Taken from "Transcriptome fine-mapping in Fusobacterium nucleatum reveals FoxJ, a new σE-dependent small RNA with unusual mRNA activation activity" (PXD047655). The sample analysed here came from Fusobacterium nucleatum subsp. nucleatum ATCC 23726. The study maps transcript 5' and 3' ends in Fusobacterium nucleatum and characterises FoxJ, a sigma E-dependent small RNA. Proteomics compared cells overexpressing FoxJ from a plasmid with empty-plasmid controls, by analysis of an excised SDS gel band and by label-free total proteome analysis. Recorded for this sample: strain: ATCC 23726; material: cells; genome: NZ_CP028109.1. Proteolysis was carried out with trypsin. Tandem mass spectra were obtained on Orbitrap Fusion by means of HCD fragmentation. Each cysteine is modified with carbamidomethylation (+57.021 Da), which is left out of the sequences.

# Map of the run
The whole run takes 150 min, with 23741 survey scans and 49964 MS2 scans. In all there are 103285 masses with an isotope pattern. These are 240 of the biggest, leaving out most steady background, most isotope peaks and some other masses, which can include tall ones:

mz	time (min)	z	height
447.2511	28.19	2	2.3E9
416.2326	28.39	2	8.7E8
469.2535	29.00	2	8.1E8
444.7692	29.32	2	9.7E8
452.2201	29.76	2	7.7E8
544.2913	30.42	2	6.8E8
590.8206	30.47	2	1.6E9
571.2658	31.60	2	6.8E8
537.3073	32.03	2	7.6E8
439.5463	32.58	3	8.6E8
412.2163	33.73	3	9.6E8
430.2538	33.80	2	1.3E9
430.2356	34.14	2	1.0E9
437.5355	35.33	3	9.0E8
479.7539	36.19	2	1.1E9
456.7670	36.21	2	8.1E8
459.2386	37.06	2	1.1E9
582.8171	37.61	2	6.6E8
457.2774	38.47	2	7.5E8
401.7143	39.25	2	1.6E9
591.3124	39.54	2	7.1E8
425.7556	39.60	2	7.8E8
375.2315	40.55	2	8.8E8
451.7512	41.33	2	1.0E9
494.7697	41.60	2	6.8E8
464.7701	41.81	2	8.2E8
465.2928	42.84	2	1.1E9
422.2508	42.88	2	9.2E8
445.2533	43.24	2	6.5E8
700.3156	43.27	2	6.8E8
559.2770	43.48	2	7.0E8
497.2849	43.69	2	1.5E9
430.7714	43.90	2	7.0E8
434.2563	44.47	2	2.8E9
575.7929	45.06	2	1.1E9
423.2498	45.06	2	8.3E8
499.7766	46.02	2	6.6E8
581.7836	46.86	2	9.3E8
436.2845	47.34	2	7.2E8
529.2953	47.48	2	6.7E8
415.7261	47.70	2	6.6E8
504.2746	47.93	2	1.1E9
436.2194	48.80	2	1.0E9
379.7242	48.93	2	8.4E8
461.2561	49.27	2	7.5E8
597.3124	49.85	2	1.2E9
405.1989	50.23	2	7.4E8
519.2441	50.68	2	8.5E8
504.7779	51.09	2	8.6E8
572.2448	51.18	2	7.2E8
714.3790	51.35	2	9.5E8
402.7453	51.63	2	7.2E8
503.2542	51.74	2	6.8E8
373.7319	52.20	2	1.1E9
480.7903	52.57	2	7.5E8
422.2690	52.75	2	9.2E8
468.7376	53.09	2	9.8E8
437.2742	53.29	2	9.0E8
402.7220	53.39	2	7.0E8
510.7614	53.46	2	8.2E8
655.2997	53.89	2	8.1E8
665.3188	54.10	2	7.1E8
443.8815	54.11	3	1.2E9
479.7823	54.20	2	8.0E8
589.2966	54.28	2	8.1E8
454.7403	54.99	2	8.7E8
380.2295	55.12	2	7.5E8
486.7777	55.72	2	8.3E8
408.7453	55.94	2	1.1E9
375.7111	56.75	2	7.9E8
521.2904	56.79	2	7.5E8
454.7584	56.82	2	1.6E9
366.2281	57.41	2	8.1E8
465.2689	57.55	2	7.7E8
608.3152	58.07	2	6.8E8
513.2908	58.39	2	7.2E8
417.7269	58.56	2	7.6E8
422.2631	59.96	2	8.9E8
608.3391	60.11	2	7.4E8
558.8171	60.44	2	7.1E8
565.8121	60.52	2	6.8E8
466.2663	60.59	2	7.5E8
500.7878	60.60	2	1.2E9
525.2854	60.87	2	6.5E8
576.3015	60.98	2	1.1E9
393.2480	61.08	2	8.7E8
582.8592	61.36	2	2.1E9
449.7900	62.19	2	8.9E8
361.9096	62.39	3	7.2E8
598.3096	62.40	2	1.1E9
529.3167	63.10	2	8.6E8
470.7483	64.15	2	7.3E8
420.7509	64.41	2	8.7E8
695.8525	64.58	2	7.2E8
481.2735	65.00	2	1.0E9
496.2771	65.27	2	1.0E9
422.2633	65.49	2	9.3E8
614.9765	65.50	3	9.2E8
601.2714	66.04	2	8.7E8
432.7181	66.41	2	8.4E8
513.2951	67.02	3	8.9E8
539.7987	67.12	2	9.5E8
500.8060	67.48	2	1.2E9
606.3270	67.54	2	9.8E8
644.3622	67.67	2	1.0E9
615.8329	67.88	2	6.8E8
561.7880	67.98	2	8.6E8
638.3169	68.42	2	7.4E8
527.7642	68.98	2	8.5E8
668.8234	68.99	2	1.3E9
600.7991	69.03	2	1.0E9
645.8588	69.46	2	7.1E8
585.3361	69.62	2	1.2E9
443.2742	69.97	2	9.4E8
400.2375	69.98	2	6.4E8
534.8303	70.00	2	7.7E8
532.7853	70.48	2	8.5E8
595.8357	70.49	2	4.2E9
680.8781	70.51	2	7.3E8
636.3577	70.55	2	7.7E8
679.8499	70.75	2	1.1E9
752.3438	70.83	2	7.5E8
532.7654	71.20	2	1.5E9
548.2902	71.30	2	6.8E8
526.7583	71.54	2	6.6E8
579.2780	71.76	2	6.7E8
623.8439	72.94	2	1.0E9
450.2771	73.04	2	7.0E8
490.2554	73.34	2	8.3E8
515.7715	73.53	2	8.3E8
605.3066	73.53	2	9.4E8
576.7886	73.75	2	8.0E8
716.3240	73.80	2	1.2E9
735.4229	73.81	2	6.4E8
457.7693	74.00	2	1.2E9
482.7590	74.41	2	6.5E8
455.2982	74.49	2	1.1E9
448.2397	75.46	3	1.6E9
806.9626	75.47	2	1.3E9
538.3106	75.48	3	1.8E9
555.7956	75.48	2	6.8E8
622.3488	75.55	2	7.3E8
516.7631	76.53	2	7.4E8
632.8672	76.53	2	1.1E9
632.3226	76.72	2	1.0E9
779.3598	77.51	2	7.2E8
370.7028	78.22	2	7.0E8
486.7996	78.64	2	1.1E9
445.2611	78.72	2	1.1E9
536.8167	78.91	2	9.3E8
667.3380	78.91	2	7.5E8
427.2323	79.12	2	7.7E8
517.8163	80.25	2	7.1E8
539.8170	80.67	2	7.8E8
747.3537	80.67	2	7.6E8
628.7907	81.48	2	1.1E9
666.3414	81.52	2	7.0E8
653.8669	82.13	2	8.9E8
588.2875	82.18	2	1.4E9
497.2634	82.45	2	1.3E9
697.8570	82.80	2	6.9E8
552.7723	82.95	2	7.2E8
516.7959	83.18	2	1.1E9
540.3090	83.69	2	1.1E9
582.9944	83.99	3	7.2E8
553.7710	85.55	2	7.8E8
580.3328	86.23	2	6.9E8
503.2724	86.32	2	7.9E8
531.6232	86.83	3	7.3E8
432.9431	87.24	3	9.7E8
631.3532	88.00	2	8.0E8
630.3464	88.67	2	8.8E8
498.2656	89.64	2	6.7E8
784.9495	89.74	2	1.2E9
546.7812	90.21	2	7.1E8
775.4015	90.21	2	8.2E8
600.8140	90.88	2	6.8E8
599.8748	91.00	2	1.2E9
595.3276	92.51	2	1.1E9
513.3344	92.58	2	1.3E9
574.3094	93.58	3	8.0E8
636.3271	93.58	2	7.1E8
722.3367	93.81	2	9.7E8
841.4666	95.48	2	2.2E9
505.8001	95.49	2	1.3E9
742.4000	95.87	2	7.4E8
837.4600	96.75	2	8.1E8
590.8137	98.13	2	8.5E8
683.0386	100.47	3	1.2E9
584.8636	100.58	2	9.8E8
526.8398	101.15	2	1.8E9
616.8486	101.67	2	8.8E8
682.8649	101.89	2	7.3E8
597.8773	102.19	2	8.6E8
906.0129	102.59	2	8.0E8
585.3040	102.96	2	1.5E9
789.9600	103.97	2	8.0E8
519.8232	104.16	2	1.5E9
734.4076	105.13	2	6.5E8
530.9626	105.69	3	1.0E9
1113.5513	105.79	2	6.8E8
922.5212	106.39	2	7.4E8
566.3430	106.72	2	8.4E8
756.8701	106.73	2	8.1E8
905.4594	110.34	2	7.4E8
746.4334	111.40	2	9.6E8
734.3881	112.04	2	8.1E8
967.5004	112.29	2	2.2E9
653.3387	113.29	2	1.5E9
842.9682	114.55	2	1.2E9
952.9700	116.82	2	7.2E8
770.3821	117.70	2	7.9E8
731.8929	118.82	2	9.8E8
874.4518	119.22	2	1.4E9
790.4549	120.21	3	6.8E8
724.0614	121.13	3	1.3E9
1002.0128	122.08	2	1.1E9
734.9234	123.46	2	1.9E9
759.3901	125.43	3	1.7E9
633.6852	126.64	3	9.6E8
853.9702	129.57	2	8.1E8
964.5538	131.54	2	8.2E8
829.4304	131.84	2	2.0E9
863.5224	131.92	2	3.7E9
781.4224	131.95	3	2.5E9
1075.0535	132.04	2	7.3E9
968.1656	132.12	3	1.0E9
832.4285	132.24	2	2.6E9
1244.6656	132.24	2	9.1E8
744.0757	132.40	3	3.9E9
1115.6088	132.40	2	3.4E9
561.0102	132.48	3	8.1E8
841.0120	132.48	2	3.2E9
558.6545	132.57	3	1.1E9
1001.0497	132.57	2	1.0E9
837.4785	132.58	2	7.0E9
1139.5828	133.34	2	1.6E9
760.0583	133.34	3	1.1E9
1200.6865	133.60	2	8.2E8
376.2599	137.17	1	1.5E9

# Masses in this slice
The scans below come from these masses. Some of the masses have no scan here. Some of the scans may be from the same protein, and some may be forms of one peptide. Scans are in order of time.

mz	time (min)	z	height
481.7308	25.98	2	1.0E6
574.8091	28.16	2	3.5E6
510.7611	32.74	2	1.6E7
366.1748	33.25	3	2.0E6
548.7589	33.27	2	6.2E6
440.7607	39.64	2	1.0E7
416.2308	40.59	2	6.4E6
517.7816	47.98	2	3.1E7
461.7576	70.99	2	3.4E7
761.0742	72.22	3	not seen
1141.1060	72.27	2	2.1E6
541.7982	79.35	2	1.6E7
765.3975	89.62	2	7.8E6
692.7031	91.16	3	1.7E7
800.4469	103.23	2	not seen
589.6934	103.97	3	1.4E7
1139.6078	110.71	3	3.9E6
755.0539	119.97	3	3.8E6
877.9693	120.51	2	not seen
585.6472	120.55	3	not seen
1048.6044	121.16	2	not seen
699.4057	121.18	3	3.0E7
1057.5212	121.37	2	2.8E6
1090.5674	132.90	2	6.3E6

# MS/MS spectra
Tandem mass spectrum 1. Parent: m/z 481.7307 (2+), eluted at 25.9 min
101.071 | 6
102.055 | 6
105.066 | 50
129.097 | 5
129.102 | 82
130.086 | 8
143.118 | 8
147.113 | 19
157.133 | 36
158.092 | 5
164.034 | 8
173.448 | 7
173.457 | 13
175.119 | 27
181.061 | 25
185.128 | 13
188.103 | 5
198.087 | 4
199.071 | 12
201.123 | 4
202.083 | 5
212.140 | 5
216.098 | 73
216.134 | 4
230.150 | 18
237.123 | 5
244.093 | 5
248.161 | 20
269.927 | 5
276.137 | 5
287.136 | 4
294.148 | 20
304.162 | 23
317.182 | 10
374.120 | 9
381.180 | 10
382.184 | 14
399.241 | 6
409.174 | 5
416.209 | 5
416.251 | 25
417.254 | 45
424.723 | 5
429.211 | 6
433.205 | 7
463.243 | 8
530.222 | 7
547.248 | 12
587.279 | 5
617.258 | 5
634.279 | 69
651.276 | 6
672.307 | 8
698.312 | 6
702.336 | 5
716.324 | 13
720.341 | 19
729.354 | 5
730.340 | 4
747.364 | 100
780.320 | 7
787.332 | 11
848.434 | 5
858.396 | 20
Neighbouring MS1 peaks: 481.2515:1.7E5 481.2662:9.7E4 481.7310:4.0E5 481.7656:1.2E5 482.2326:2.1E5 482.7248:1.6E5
Leading candidate: SQLSNEER, probability 0.99
Source protein: Dephospho-CoA kinase (coaE, Q8RHR7)
What each peak is:
mz,ion
175.119,y1+
304.162,y2+
433.205,y3+
547.248,y4+
634.279,y5+
747.364,y6+
216.098,b2+
416.209,b4+
158.092,y1-NH3+
287.136,y2-NH3+
530.222,y4-NH3+
617.258,y5-NH3+
729.354,y6-H2O+
730.340,y6-NH3+
858.396,y7-NH3+
429.211,y7-H2O++
198.087,b2-H2O+
199.071,b2-NH3+
188.103,a2+
101.071,Imm-Q
102.055,Imm-E

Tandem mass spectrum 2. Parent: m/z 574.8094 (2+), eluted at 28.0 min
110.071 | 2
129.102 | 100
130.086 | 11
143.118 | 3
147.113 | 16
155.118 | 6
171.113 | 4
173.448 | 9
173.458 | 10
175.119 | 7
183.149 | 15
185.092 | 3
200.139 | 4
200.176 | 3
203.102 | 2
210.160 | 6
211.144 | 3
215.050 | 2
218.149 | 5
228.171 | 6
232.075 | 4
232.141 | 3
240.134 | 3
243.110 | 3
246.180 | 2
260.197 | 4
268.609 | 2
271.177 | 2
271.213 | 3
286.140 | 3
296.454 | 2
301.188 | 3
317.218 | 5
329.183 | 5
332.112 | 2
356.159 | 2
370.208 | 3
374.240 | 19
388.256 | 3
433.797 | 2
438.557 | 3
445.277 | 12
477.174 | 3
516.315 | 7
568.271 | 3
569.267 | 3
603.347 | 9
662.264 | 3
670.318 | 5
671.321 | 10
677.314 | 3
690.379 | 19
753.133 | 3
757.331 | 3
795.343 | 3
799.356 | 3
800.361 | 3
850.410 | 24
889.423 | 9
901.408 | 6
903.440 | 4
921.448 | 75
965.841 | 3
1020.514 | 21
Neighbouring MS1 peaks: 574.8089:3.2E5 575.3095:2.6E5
Leading candidate: KVACSSAAGGLK, probability 0.99
Source protein: MutL protein (HMPREF0397_1008, D5RCS3)
What each peak is:
mz,ion
147.113,y1+
260.197,y2+
317.218,y3+
374.240,y4+
445.277,y5+
516.315,y6+
603.347,y7+
690.379,y8+
850.410,y9+
921.448,y10+
1020.514,y11+
228.171,b2+
889.423,b10+
129.102,y1-H2O+
130.086,y1-NH3+
903.440,y10-H2O+
210.160,b2-H2O+
211.144,b2-NH3+
200.176,a2+
271.213,a3+
143.118,int VA-CO
171.113,int VA
232.075,int AC

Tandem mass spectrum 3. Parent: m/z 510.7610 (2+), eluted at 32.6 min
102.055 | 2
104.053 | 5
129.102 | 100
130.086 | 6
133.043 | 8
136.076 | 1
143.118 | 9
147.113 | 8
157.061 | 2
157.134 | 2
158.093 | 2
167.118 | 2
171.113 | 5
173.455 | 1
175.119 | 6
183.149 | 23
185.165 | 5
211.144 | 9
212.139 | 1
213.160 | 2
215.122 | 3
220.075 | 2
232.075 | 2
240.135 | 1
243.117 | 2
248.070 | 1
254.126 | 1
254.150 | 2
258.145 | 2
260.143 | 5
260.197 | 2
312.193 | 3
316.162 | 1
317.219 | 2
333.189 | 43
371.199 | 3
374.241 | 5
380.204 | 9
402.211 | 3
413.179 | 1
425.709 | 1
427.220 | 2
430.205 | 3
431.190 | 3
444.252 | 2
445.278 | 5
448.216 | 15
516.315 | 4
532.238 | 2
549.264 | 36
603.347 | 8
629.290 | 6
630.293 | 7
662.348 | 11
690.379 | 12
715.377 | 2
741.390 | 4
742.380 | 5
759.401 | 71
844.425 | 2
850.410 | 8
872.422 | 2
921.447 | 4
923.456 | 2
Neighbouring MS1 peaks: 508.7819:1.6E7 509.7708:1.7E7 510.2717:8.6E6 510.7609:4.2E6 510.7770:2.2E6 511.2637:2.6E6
Against scan 2, the neutral mass is about 128.10 Da lighter. The peaks in common include that scan's y3+, y4+, y5+, y6+, y7+, y8+, y9+ and y10+.
Leading candidate: VACSSAAGGLK, probability 0.99
Source protein: MutL protein (HMPREF0397_1008, D5RCS3)
What each peak is:
mz,ion
147.113,y1+
260.197,y2+
317.219,y3+
374.241,y4+
445.278,y5+
516.315,y6+
603.347,y7+
690.379,y8+
850.410,y9+
425.709,y9++
921.447,y10+
171.113,b2+
129.102,y1-H2O+
130.086,y1-NH3+
143.118,a2+
133.043,Imm-C(cam)

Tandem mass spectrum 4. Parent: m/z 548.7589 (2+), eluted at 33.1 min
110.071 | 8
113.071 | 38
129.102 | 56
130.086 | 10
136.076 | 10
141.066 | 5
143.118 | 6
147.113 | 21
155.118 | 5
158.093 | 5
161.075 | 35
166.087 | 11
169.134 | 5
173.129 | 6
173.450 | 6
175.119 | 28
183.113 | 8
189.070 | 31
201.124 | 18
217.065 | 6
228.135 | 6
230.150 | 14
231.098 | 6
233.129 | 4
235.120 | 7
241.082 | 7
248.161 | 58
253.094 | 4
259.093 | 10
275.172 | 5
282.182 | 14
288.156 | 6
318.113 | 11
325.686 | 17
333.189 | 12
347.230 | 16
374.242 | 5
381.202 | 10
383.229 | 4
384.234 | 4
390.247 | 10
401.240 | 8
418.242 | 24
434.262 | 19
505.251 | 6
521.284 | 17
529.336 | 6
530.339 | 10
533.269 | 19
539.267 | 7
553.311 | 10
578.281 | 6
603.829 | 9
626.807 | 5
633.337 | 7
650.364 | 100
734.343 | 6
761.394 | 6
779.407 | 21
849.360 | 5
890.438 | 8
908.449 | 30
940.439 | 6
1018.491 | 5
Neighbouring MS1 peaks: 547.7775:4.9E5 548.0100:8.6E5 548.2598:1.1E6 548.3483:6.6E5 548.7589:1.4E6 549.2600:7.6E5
Leading candidate: GMEEPYSKR, probability 0.99
Source protein: MutL protein (HMPREF0397_1008, D5RCS3)
What each peak is:
mz,ion
175.119,y1+
390.247,y3+
553.311,y4+
650.364,y5+
325.686,y5++
779.407,y6+
908.449,y7+
189.070,b2+
318.113,b3+
158.093,y1-NH3+
633.337,y5-NH3+
761.394,y6-H2O+
381.202,y6-H2O++
890.438,y7-H2O+
161.075,a2+
136.076,Imm-Y

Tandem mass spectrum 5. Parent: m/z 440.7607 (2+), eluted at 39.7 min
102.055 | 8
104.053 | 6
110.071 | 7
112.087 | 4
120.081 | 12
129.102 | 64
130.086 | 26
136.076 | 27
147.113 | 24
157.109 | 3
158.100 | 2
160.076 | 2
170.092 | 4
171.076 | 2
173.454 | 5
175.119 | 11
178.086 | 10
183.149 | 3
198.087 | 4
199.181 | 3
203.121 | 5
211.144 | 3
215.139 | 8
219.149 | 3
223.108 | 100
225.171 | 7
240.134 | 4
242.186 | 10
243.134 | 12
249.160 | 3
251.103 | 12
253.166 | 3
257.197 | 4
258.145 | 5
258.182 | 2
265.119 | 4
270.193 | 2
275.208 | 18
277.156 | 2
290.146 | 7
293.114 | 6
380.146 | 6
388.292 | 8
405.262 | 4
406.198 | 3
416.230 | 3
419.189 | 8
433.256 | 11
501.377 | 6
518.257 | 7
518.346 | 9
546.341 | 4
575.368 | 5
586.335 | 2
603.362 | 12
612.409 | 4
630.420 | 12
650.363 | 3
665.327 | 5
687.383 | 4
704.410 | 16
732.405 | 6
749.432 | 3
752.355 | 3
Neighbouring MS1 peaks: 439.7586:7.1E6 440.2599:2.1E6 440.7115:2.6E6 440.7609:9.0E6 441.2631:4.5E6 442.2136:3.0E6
Leading candidate: SYEIIKK, probability 0.99
Source protein: MutL protein (HMPREF0397_1008, D5RCS3)
What each peak is:
mz,ion
147.113,y1+
275.208,y2+
388.292,y3+
501.377,y4+
630.420,y5+
251.103,b2+
380.146,b3+
129.102,y1-H2O+
130.086,y1-NH3+
257.197,y2-H2O+
258.182,y2-NH3+
612.409,y5-H2O+
223.108,a2+
215.139,int EI-CO
242.186,int IK
243.134,int EI
265.119,int YE-CO
293.114,int YE
406.198,int YEI
102.055,Imm-E
136.076,Imm-Y
Further peaks fit a co-eluting peptide: RIYLGEK (2+, m/z 439.76): b2+ 270.193, b3+ 433.256, b4+ 546.341, b5+ 603.362, b6+ 732.405

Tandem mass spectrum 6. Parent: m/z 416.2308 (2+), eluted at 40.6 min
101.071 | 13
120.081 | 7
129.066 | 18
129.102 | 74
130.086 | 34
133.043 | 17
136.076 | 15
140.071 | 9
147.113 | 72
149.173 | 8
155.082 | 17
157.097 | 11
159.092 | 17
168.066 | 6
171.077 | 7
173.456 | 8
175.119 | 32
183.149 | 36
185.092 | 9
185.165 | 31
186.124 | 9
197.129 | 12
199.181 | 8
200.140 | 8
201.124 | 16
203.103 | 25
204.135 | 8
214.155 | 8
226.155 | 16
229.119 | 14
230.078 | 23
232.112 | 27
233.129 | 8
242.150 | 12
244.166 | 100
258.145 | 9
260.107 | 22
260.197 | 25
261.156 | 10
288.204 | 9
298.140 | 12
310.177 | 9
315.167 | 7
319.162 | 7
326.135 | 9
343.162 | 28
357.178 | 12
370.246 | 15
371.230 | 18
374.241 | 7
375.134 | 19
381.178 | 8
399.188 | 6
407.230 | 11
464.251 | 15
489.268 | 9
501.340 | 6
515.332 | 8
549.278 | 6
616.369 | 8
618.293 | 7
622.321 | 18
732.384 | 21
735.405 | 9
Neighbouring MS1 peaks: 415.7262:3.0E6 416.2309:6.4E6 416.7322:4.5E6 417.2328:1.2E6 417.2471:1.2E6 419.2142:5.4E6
Leading candidate: TNDIQLK, probability 0.98
Source protein: MutL protein (HMPREF0397_1008, D5RCS3)
What each peak is:
mz,ion
147.113,y1+
260.197,y2+
501.340,y4+
616.369,y5+
129.102,y1-H2O+
130.086,y1-NH3+
370.246,y3-H2O+
371.230,y3-NH3+
407.230,parent-H2O++
101.071,Imm-Q

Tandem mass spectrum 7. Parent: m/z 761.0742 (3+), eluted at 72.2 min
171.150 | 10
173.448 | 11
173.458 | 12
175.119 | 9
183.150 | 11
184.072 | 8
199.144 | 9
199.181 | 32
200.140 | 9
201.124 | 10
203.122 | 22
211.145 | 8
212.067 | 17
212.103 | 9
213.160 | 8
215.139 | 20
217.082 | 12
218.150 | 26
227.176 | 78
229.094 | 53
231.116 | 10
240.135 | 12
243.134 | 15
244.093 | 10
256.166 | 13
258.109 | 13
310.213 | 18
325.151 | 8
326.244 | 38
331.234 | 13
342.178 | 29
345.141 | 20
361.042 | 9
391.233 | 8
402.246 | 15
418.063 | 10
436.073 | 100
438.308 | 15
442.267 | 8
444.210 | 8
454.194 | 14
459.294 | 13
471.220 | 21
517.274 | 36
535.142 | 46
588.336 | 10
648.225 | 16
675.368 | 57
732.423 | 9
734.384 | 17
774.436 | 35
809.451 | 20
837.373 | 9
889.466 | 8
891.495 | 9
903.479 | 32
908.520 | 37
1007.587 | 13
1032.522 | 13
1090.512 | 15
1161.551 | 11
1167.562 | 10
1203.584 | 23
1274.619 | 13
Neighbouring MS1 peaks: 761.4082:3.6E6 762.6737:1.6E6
Leading candidate: NNIEKPIVVAGNEEVSEQIAK, probability 0.99
Source protein: MutL protein (HMPREF0397_1008, D5RCS3)
What each peak is:
mz,ion
218.150,y2+
331.234,y3+
459.294,y4+
588.336,y5+
675.368,y6+
774.436,y7+
903.479,y8+
1032.522,y9+
1203.584,y11+
1274.619,y12+
229.094,b2+
342.178,b3+
471.220,b4+
809.451,b7+
908.520,b8+
1007.587,b9+
200.140,y2-H2O+
201.124,y2-NH3+
442.267,y4-NH3+
212.067,b2-NH3+
325.151,b3-NH3+
454.194,b4-NH3+
891.495,b8-NH3+
310.213,int PIV
345.141,int SEQ
438.308,int KPIV
444.210,int VSEQ

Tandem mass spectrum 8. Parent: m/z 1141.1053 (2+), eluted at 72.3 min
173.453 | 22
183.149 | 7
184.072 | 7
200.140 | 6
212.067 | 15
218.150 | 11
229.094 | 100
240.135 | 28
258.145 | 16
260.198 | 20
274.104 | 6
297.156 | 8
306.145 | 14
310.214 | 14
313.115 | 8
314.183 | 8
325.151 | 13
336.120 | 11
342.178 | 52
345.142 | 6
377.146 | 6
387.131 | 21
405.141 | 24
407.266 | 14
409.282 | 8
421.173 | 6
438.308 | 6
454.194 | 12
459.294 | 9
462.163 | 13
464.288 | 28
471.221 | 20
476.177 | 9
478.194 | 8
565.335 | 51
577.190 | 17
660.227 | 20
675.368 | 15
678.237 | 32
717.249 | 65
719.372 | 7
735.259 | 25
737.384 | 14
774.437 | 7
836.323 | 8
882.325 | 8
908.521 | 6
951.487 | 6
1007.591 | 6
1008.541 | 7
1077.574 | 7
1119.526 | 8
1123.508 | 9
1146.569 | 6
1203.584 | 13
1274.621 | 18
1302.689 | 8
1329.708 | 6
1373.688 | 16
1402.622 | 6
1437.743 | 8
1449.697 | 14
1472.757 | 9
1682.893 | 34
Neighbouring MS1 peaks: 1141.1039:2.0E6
Same neutral mass as scan 7, at another charge and at about the same time. The peaks in common include that scan's b8+, b9+, y2+, y4+, y6+, y7+, y11+ and y12+.
Leading candidate: NNIEKPIVVAGNEEVSEQIAK, probability 0.99
Source protein: MutL protein (HMPREF0397_1008, D5RCS3)
What each peak is:
mz,ion
218.150,y2+
459.294,y4+
675.368,y6+
774.437,y7+
1146.569,y10+
1203.584,y11+
1274.621,y12+
1373.688,y13+
1472.757,y14+
1682.893,y16+
229.094,b2+
342.178,b3+
471.221,b4+
908.521,b8+
1007.591,b9+
200.140,y2-H2O+
212.067,b2-NH3+
325.151,b3-NH3+
454.194,b4-NH3+
314.183,a3+
310.214,int PIV
345.142,int SEQ
409.282,int PIVV
438.308,int KPIV

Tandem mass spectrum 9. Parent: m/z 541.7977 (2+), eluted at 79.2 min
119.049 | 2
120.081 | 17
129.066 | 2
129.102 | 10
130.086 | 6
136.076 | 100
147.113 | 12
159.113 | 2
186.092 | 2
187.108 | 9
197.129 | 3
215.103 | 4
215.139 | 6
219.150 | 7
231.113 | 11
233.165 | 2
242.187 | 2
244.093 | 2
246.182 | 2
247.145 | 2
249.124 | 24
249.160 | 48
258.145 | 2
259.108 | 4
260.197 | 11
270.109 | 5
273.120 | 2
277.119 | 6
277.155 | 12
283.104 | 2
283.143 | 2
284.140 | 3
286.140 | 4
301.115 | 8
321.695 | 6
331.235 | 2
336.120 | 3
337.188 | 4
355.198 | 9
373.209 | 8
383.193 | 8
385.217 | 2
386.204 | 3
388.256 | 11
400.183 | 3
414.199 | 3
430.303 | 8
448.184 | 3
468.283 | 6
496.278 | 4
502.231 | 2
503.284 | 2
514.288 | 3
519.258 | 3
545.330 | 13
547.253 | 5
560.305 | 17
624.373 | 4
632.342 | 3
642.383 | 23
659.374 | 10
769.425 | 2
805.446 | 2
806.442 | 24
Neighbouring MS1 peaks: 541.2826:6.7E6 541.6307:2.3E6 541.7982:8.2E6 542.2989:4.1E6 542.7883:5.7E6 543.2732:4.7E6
Leading candidate: YIFVGDGAIK, probability 0.99
Source protein: Universal bacterial protein YeaZ (yeaZ, D5REG8)
What each peak is:
mz,ion
147.113,y1+
260.197,y2+
331.235,y3+
388.256,y4+
503.284,y5+
560.305,y6+
659.374,y7+
806.442,y8+
277.155,b2+
129.102,y1-H2O+
130.086,y1-NH3+
242.187,y2-H2O+
249.160,a2+
129.066,int GA
219.150,int FV-CO
244.093,int DGA
247.145,int FV
301.115,int GDGA
120.081,Imm-F
136.076,Imm-Y

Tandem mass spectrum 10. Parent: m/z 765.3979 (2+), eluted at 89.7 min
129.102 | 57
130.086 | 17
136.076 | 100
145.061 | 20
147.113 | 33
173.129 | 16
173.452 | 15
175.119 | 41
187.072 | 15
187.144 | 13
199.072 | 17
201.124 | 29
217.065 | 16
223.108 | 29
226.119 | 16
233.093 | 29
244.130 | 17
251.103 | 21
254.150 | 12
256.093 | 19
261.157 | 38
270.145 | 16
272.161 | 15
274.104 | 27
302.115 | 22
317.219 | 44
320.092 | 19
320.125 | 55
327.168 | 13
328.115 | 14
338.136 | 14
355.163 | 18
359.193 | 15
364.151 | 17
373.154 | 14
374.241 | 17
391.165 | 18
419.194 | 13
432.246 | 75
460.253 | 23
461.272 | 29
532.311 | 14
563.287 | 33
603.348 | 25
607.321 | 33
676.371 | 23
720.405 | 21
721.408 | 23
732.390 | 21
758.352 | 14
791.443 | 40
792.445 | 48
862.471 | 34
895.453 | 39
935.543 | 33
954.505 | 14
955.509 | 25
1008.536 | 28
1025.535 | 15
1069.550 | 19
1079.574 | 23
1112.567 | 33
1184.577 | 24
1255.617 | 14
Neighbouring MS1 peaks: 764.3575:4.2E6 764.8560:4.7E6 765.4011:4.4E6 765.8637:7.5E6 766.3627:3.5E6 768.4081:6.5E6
Leading candidate: YSSLALYEAASLNK, probability 0.99
Source protein: MutL protein (HMPREF0397_1008, D5RCS3)
What each peak is:
mz,ion
147.113,y1+
261.157,y2+
374.241,y3+
461.272,y4+
532.311,y5+
603.348,y6+
732.390,y7+
895.453,y8+
1008.536,y9+
1079.574,y10+
251.103,b2+
338.136,b3+
129.102,y1-H2O+
130.086,y1-NH3+
244.130,y2-NH3+
233.093,b2-H2O+
320.125,b3-H2O+
223.108,a2+
254.150,int SLA-H2O
272.161,int SLA
359.193,int SSLA
364.151,int YEA
136.076,Imm-Y
Further peaks fit a co-eluting peptide: SGEADNYAIFGIDR (2+, m/z 764.36): b2+ 145.061, y1+ 175.119, b3+ 274.104, y4+ 460.253, y5+ 607.321, y6+ 720.405, y7+ 791.443, y8+ 954.505

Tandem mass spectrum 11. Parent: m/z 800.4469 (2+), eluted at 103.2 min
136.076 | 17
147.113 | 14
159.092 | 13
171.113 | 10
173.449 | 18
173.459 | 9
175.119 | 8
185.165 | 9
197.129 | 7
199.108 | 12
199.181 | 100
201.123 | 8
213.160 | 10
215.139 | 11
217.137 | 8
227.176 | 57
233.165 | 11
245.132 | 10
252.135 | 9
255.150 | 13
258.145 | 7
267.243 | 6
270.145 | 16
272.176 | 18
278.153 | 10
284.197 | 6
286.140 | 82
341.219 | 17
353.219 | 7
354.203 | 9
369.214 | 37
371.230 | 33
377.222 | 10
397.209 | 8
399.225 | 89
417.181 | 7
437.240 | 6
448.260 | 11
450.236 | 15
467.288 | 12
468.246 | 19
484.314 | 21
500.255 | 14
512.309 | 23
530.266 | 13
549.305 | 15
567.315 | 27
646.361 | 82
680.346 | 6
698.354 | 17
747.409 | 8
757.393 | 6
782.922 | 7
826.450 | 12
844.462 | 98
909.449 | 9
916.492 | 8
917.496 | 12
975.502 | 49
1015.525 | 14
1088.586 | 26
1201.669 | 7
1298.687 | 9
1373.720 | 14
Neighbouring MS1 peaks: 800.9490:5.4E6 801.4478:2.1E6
Leading candidate: IIGDIIMPTPTAVMK, probability 0.99
Source protein: MutL protein (HMPREF0397_1008, D5RCS3)
What each peak is:
mz,ion
147.113,y1+
278.153,y2+
377.222,y3+
448.260,y4+
549.305,y5+
646.361,y6+
747.409,y7+
844.462,y8+
975.502,y9+
1088.586,y10+
1201.669,y11+
1373.720,y13+
227.176,b2+
284.197,b3+
399.225,b4+
512.309,b5+
826.450,y8-H2O+
1298.687,y12-H2O+
199.181,a2+
371.230,a4+
484.314,a5+
171.113,int IG
199.108,int PT
217.137,int IM-CO
245.132,int IM
252.135,int PTA-H2O
270.145,int PTA
286.140,int IGD
369.214,int PTAV
397.209,int PTPT
468.246,int PTPTA
500.255,int PTAVM
567.315,int PTPTAV

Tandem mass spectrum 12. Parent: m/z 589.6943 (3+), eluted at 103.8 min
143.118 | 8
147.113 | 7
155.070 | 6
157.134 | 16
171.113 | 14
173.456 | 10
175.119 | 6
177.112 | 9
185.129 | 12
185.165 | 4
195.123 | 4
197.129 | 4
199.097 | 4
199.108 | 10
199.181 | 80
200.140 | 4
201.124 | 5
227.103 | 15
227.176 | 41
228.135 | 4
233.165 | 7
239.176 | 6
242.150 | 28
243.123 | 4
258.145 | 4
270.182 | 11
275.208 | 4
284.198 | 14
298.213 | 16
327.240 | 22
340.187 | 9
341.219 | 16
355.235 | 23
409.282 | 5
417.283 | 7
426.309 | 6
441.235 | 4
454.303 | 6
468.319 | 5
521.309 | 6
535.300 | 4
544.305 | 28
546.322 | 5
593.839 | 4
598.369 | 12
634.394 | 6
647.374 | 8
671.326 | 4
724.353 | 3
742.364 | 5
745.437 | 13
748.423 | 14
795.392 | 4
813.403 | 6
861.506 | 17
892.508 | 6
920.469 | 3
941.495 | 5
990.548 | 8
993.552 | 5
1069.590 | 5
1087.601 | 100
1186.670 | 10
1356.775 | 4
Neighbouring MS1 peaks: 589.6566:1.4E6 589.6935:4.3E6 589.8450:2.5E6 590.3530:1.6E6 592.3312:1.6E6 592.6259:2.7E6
Leading candidate: IIAIGLVPELTTEAAKK, probability 0.99
Source protein: MutL protein (HMPREF0397_1008, D5RCS3)
What each peak is:
mz,ion
147.113,y1+
275.208,y2+
417.283,y4+
546.322,y5+
647.374,y6+
748.423,y7+
861.506,y8+
990.548,y9+
1087.601,y10+
544.305,y10++
1186.670,y11+
593.839,y11++
1356.775,y13+
227.176,b2+
298.213,b3+
468.319,b5+
1069.590,y10-H2O+
535.300,y10-H2O++
199.181,a2+
143.118,int IG-CO
157.134,int IA-CO
171.113,int IG
185.129,int IA
197.129,int VP
199.108,int PE-CO
200.140,int AK
227.103,int PE
242.150,int AIG
270.182,int GLV
284.198,int IGL
340.187,int PEL
355.235,int IAIG
441.235,int PELT
671.326,int PELTTE

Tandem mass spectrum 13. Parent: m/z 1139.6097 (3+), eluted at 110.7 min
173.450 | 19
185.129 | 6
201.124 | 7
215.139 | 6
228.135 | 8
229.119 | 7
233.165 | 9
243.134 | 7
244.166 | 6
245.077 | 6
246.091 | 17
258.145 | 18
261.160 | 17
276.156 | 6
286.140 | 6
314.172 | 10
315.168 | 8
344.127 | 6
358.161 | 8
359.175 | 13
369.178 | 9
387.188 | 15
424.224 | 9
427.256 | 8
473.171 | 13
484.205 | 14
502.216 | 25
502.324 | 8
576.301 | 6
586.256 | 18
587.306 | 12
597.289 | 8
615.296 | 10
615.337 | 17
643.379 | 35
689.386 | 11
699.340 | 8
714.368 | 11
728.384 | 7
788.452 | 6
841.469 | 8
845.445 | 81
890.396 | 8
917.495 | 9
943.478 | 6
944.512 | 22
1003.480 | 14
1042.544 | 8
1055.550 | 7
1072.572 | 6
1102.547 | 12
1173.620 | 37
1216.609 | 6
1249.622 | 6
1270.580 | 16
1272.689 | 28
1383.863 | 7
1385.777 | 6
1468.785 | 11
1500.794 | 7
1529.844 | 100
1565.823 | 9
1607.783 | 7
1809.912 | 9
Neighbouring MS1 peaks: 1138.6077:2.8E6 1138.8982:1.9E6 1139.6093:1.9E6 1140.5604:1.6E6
Leading candidate: no confident match

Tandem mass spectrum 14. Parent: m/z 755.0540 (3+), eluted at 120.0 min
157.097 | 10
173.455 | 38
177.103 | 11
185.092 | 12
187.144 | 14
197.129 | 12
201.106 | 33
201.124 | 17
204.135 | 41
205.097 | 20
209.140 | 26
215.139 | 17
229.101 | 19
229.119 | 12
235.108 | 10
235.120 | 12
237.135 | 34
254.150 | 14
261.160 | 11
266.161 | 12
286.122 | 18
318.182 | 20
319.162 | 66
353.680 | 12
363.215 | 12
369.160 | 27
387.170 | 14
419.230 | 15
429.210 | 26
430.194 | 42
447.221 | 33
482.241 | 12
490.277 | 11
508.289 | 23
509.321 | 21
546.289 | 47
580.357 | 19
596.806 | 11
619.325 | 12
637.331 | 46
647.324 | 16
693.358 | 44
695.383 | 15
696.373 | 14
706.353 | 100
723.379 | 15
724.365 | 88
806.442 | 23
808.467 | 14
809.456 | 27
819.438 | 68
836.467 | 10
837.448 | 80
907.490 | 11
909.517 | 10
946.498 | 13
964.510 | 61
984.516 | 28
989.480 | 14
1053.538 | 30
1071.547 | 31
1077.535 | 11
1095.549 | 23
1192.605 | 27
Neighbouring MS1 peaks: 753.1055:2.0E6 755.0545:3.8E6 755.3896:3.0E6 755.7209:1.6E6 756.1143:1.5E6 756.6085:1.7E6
Leading candidate: HVGTLESIFSPMGTLFVQN[+0.9840]GK, probability 0.99
Source protein: MutL protein (HMPREF0397_1008, D5RCS3)
What each peak is:
mz,ion
204.135,y2+
319.162,y3+
447.221,y4+
546.289,y5+
693.358,y6+
806.442,y7+
907.490,y8+
964.510,y9+
1095.549,y10+
1192.605,y11+
596.806,y11++
237.135,b2+
508.289,b5+
637.331,b6+
724.365,b7+
837.448,b8+
419.230,b8++
984.516,b9+
1071.547,b10+
429.210,y4-H2O+
430.194,y4-NH3+
946.498,y9-H2O+
1077.535,y10-H2O+
490.277,b5-H2O+
619.325,b6-H2O+
706.353,b7-H2O+
353.680,b7-H2O++
819.438,b8-H2O+
1053.538,b10-H2O+
209.140,a2+
266.161,a3+
696.373,a7+
809.456,a8+
157.097,int VG
185.092,int SP
187.144,int TL-CO
197.129,int TL-H2O
201.106,int PM-CO
201.124,int SI
215.139,int TL
229.101,int PM
235.108,int FS
261.160,int IF
286.122,int PMG
387.170,int PMGT
647.324,int PMGTLF

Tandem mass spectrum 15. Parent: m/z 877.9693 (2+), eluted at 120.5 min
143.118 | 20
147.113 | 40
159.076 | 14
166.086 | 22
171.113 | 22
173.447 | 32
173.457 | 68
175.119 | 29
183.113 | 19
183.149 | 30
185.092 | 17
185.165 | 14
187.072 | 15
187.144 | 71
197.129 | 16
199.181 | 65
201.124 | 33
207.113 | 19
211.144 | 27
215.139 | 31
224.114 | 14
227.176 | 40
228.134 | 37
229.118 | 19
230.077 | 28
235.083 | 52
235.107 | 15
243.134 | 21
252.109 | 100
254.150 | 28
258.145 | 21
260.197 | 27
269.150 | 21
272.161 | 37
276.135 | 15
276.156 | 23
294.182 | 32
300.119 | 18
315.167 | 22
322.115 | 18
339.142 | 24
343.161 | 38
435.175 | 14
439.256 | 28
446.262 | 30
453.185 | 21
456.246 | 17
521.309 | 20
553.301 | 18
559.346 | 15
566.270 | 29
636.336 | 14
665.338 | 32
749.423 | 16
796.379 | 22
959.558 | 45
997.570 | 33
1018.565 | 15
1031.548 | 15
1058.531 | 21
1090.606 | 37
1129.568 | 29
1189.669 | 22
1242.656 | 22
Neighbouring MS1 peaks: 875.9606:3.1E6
Leading candidate: NHSNIVMPIIDNLFK, probability 0.99
Source protein: Universal bacterial protein YeaZ (yeaZ, D5REG8)
What each peak is:
mz,ion
147.113,y1+
294.182,y2+
521.309,y4+
636.336,y5+
749.423,y6+
959.558,y8+
1090.606,y9+
1189.669,y10+
252.109,b2+
339.142,b3+
453.185,b4+
566.270,b5+
665.338,b6+
796.379,b7+
235.083,b2-NH3+
322.115,b3-NH3+
435.175,b4-H2O+
224.114,a2+
315.167,int SNI
343.161,int IDN
439.256,int PIID
456.246,int IIDN
553.301,int PIIDN

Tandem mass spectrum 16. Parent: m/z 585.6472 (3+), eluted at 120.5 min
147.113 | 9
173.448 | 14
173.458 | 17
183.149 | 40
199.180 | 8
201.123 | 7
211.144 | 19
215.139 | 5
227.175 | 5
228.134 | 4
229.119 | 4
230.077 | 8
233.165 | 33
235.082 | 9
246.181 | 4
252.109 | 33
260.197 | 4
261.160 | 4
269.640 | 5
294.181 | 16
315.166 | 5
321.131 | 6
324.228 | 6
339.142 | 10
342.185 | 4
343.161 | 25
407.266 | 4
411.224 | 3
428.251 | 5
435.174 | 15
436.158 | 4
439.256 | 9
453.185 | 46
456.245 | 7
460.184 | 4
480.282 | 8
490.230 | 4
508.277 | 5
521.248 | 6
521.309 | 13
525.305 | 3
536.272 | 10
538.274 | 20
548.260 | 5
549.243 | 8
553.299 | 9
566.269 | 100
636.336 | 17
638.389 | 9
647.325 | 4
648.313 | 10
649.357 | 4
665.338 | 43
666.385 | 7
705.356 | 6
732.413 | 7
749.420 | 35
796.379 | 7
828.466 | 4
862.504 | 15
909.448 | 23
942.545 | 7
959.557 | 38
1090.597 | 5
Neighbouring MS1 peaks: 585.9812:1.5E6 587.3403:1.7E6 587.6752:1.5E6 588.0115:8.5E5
The same neutral mass as scan 15, at another charge and at about the same time. Shared peaks include that scan's b7+, y1+, y2+, y4+, y5+, y6+, y8+ and y9+.
Leading candidate: NHSNIVMPIIDNLFK, probability 0.99
Source protein: Universal bacterial protein YeaZ (yeaZ, D5REG8)
What each peak is:
mz,ion
147.113,y1+
294.181,y2+
407.266,y3+
521.309,y4+
261.160,y4++
636.336,y5+
749.420,y6+
862.504,y7+
959.557,y8+
480.282,y8++
1090.597,y9+
252.109,b2+
339.142,b3+
453.185,b4+
566.269,b5+
665.338,b6+
796.379,b7+
235.082,b2-NH3+
321.131,b3-H2O+
435.174,b4-H2O+
436.158,b4-NH3+
548.260,b5-H2O+
549.243,b5-NH3+
647.325,b6-H2O+
648.313,b6-NH3+
538.274,a5+
183.149,int PI-CO
199.180,int II-CO
201.123,int ID-CO
211.144,int PI
227.175,int II
228.134,int NI
229.119,int ID
230.077,int DN
315.166,int SNI
324.228,int PII
342.185,int MPI
343.161,int IDN
439.256,int PIID
456.245,int IIDN
490.230,int DNLF
553.299,int PIIDN
666.385,int PIIDNL

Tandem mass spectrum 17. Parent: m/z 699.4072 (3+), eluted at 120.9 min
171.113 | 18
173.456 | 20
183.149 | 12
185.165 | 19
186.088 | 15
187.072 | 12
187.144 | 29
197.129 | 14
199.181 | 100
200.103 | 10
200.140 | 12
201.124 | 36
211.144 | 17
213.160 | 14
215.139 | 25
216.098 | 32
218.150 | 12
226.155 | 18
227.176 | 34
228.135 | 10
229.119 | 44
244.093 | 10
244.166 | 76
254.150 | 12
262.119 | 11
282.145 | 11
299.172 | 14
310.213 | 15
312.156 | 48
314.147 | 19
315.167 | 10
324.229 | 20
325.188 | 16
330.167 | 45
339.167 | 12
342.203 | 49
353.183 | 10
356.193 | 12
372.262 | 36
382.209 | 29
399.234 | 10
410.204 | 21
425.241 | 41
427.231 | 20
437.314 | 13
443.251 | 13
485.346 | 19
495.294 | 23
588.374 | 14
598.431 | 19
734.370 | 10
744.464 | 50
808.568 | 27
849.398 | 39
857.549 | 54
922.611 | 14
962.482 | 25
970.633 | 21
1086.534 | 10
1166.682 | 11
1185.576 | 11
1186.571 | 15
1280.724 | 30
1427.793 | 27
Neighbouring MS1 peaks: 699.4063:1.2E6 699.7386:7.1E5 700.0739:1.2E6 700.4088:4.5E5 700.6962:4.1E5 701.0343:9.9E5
Leading candidate: ILDLTLFNEDNPLLLKPK, probability 0.98
Source protein: MutL protein (HMPREF0397_1008, D5RCS3)
What each peak is:
mz,ion
244.166,y2+
372.262,y3+
485.346,y4+
598.431,y5+
808.568,y7+
922.611,y8+
1166.682,y10+
1280.724,y11+
1427.793,y12+
227.176,b2+
342.203,b3+
226.155,y2-H2O+
199.181,a2+
312.156,int DLT-H2O
324.229,int PLL
325.188,int NPL
330.167,int DLT
437.314,int PLLL
443.251,int LDLT
Further peaks fit a co-eluting peptide: LGANAILGVSLAVAK (2+, m/z 698.93): b2+ 171.113, y2+ 218.150, b4+ 356.193, b5+ 427.231, y6+ 588.374, y8+ 744.464, y9+ 857.549, y10+ 970.633

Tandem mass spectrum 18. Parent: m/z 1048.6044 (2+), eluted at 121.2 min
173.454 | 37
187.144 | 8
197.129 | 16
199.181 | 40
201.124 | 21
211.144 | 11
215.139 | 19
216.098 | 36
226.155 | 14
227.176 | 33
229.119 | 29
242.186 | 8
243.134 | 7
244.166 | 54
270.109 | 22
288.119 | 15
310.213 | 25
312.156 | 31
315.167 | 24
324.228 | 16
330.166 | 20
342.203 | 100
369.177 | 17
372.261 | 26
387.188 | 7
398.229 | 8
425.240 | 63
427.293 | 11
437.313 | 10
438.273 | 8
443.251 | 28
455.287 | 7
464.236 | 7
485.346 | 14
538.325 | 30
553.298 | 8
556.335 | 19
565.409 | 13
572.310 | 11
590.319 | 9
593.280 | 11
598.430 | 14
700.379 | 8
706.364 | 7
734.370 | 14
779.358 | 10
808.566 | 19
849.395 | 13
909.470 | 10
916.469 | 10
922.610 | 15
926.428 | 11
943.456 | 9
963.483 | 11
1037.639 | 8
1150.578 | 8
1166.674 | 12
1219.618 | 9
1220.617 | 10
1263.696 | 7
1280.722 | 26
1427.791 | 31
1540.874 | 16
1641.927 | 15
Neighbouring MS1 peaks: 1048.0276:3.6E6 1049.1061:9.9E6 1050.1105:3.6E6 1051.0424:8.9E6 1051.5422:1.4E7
Same neutral mass as scan 17, in a different charge state and at about the same time. Shared peaks include that scan's y3+, y4+, y5+, y7+, y8+, y10+, y11+ and y12+.
Leading candidate: ILDLTLFNEDNPLLLKPK, probability 0.99
Source protein: MutL protein (HMPREF0397_1008, D5RCS3)
What each peak is:
mz,ion
244.166,y2+
372.261,y3+
485.346,y4+
598.430,y5+
808.566,y7+
922.610,y8+
1037.639,y9+
1166.674,y10+
1280.722,y11+
1427.791,y12+
1540.874,y13+
1641.927,y14+
227.176,b2+
342.203,b3+
455.287,b4+
556.335,b5+
226.155,y2-H2O+
1263.696,y11-NH3+
538.325,b5-H2O+
199.181,a2+
427.293,a4+
187.144,int LT-CO
197.129,int LT-H2O
201.124,int LD-CO
211.144,int PL
215.139,int LT
229.119,int LD
242.186,int LK
312.156,int DLT-H2O
324.228,int PLL
330.166,int DLT
437.313,int PLLL
438.273,int NPLL
443.251,int LDLT
565.409,int PLLLK
Further peaks fit a co-eluting peptide: DATVLEVTDGCLLIETSEK (2+, m/z 1047.02): b3+ 288.119, b4+ 387.188, y4+ 464.236, y5+ 593.280, y6+ 706.364

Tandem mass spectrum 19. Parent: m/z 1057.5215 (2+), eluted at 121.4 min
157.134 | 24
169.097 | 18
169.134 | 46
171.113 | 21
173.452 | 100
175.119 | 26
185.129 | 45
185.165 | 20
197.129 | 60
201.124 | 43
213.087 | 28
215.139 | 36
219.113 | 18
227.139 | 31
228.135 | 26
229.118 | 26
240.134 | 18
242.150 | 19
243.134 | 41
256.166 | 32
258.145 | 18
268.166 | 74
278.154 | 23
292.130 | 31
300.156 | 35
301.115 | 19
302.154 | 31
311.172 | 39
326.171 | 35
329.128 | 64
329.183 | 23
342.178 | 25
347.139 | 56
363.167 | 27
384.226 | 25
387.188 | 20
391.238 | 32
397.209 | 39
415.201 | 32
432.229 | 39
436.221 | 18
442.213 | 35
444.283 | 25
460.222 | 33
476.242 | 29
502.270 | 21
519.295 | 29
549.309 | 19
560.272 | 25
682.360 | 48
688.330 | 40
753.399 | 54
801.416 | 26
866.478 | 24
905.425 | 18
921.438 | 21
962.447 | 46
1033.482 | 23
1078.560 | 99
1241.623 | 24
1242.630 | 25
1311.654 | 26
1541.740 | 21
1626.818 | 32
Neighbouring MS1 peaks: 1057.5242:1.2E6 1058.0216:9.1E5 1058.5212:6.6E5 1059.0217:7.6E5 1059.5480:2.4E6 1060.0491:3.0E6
Leading candidate: SAMGLLANDYPDIAYQIMK, probability 0.99
Source protein: MutL protein (HMPREF0397_1008, D5RCS3)
What each peak is:
mz,ion
278.154,y2+
391.238,y3+
519.295,y4+
682.360,y5+
753.399,y6+
866.478,y7+
1078.560,y9+
1241.623,y10+
1541.740,y13+
347.139,b4+
460.222,b5+
502.270,y4-NH3+
329.128,b4-H2O+
442.213,b5-H2O+
432.229,a5+
300.156,int DIA
301.115,int AND
302.154,int MGL
326.171,int PDI
363.167,int AYQ
397.209,int PDIA
560.272,int PDIAY
688.330,int PDIAYQ
1242.630,y10+ isotope

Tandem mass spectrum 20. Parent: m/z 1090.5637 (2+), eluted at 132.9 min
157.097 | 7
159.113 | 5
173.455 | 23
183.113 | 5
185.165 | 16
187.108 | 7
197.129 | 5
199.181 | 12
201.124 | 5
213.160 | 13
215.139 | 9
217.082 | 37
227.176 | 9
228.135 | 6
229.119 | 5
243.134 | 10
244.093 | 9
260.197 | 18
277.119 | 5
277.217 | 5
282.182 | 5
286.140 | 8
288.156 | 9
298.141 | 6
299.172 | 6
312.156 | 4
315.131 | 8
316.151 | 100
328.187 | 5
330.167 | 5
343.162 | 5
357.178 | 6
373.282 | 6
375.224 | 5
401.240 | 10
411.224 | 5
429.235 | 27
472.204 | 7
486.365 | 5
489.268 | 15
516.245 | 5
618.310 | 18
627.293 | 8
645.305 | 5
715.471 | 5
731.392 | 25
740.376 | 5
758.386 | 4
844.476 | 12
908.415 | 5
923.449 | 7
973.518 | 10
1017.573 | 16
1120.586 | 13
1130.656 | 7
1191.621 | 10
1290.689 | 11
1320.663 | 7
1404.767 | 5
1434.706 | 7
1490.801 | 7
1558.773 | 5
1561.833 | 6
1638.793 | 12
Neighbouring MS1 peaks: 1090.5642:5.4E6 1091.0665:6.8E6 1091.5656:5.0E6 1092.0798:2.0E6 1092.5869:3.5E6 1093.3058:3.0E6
Leading candidate: TDVLIGFNEAFEILENDLK, probability 0.99
Source protein: MutL protein (HMPREF0397_1008, D5RCS3)
What each peak is:
mz,ion
260.197,y2+
375.224,y3+
489.268,y4+
618.310,y5+
731.392,y6+
844.476,y7+
973.518,y8+
1120.586,y9+
1191.621,y10+
1320.663,y11+
1434.706,y12+
1638.793,y14+
217.082,b2+
316.151,b3+
429.235,b4+
298.141,b3-H2O+
411.224,b4-H2O+
288.156,a3+
401.240,a4+
185.165,int VL-CO
199.181,int LI-CO
201.124,int DL-CO
213.160,int VL
215.139,int EI-CO
227.176,int LI
229.119,int DL
243.134,int EI
244.093,int NE
277.119,int FE
315.131,int NEA
328.187,int DVL
343.162,int NDL
357.178,int LEN
472.204,int LEND
Further peaks fit a co-eluting peptide: GVEYGLASLCIGGGMGTALILK (2+, m/z 1090.58): b2+ 157.097, b3+ 286.140, y3+ 373.282, y4+ 486.365, y7+ 715.471, y11+ 1017.573, y12+ 1130.656, y13+ 1290.689, y15+ 1490.801, y16+ 1561.833

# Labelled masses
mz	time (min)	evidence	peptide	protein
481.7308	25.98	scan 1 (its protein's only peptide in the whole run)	SQLSNEER	coaE (rests on one peptide)
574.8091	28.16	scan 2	KVACSSAAGGLK	MutL protein (D5RCS3)
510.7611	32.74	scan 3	VACSSAAGGLK	MutL protein (D5RCS3)
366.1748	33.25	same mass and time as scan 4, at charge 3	GMEEPYSKR	MutL protein (D5RCS3)
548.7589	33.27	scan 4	GMEEPYSKR	MutL protein (D5RCS3)
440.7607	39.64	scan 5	SYEIIKK	MutL protein (D5RCS3)
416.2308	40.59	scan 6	TNDIQLK	MutL protein (D5RCS3)
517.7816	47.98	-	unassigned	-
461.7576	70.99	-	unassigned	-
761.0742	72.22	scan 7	NNIEKPIVVAGNEEVSEQIAK	MutL protein (D5RCS3)
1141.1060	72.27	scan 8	NNIEKPIVVAGNEEVSEQIAK	MutL protein (D5RCS3)
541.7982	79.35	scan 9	YIFVGDGAIK	yeaZ
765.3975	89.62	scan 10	YSSLALYEAASLNK	MutL protein (D5RCS3)
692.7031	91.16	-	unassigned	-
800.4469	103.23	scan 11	IIGDIIMPTPTAVMK	MutL protein (D5RCS3)
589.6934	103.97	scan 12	IIAIGLVPELTTEAAKK	MutL protein (D5RCS3)
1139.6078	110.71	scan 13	unassigned	-
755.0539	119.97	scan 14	HVGTLESIFSPMGTLFVQN[+0.9840]GK	MutL protein (D5RCS3)
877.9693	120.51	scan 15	NHSNIVMPIIDNLFK	yeaZ
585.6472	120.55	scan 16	NHSNIVMPIIDNLFK	yeaZ
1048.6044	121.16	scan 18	ILDLTLFNEDNPLLLKPK	MutL protein (D5RCS3)
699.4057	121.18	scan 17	ILDLTLFNEDNPLLLKPK	MutL protein (D5RCS3)
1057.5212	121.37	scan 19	SAMGLLANDYPDIAYQIMK	MutL protein (D5RCS3)
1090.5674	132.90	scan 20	TDVLIGFNEAFEILENDLK	MutL protein (D5RCS3)

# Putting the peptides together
- Scans 2, 3, 4, 5, 6, 7, 8, 10, 11, 12, 14, 17, 18, 19 and 20: 13 peptides of MutL protein (HMPREF0397_1008, D5RCS3). These scans cover residues 40-58, 63-97, 154-174, 225-239, 273-288, 298-311, 364-384, 408-425 and 438-456 of its 462 residues.
- Scans 9, 15 and 16: 2 peptides of Universal bacterial protein YeaZ (yeaZ, D5REG8). These scans cover residues 35-49 and 148-157 of its 214 residues.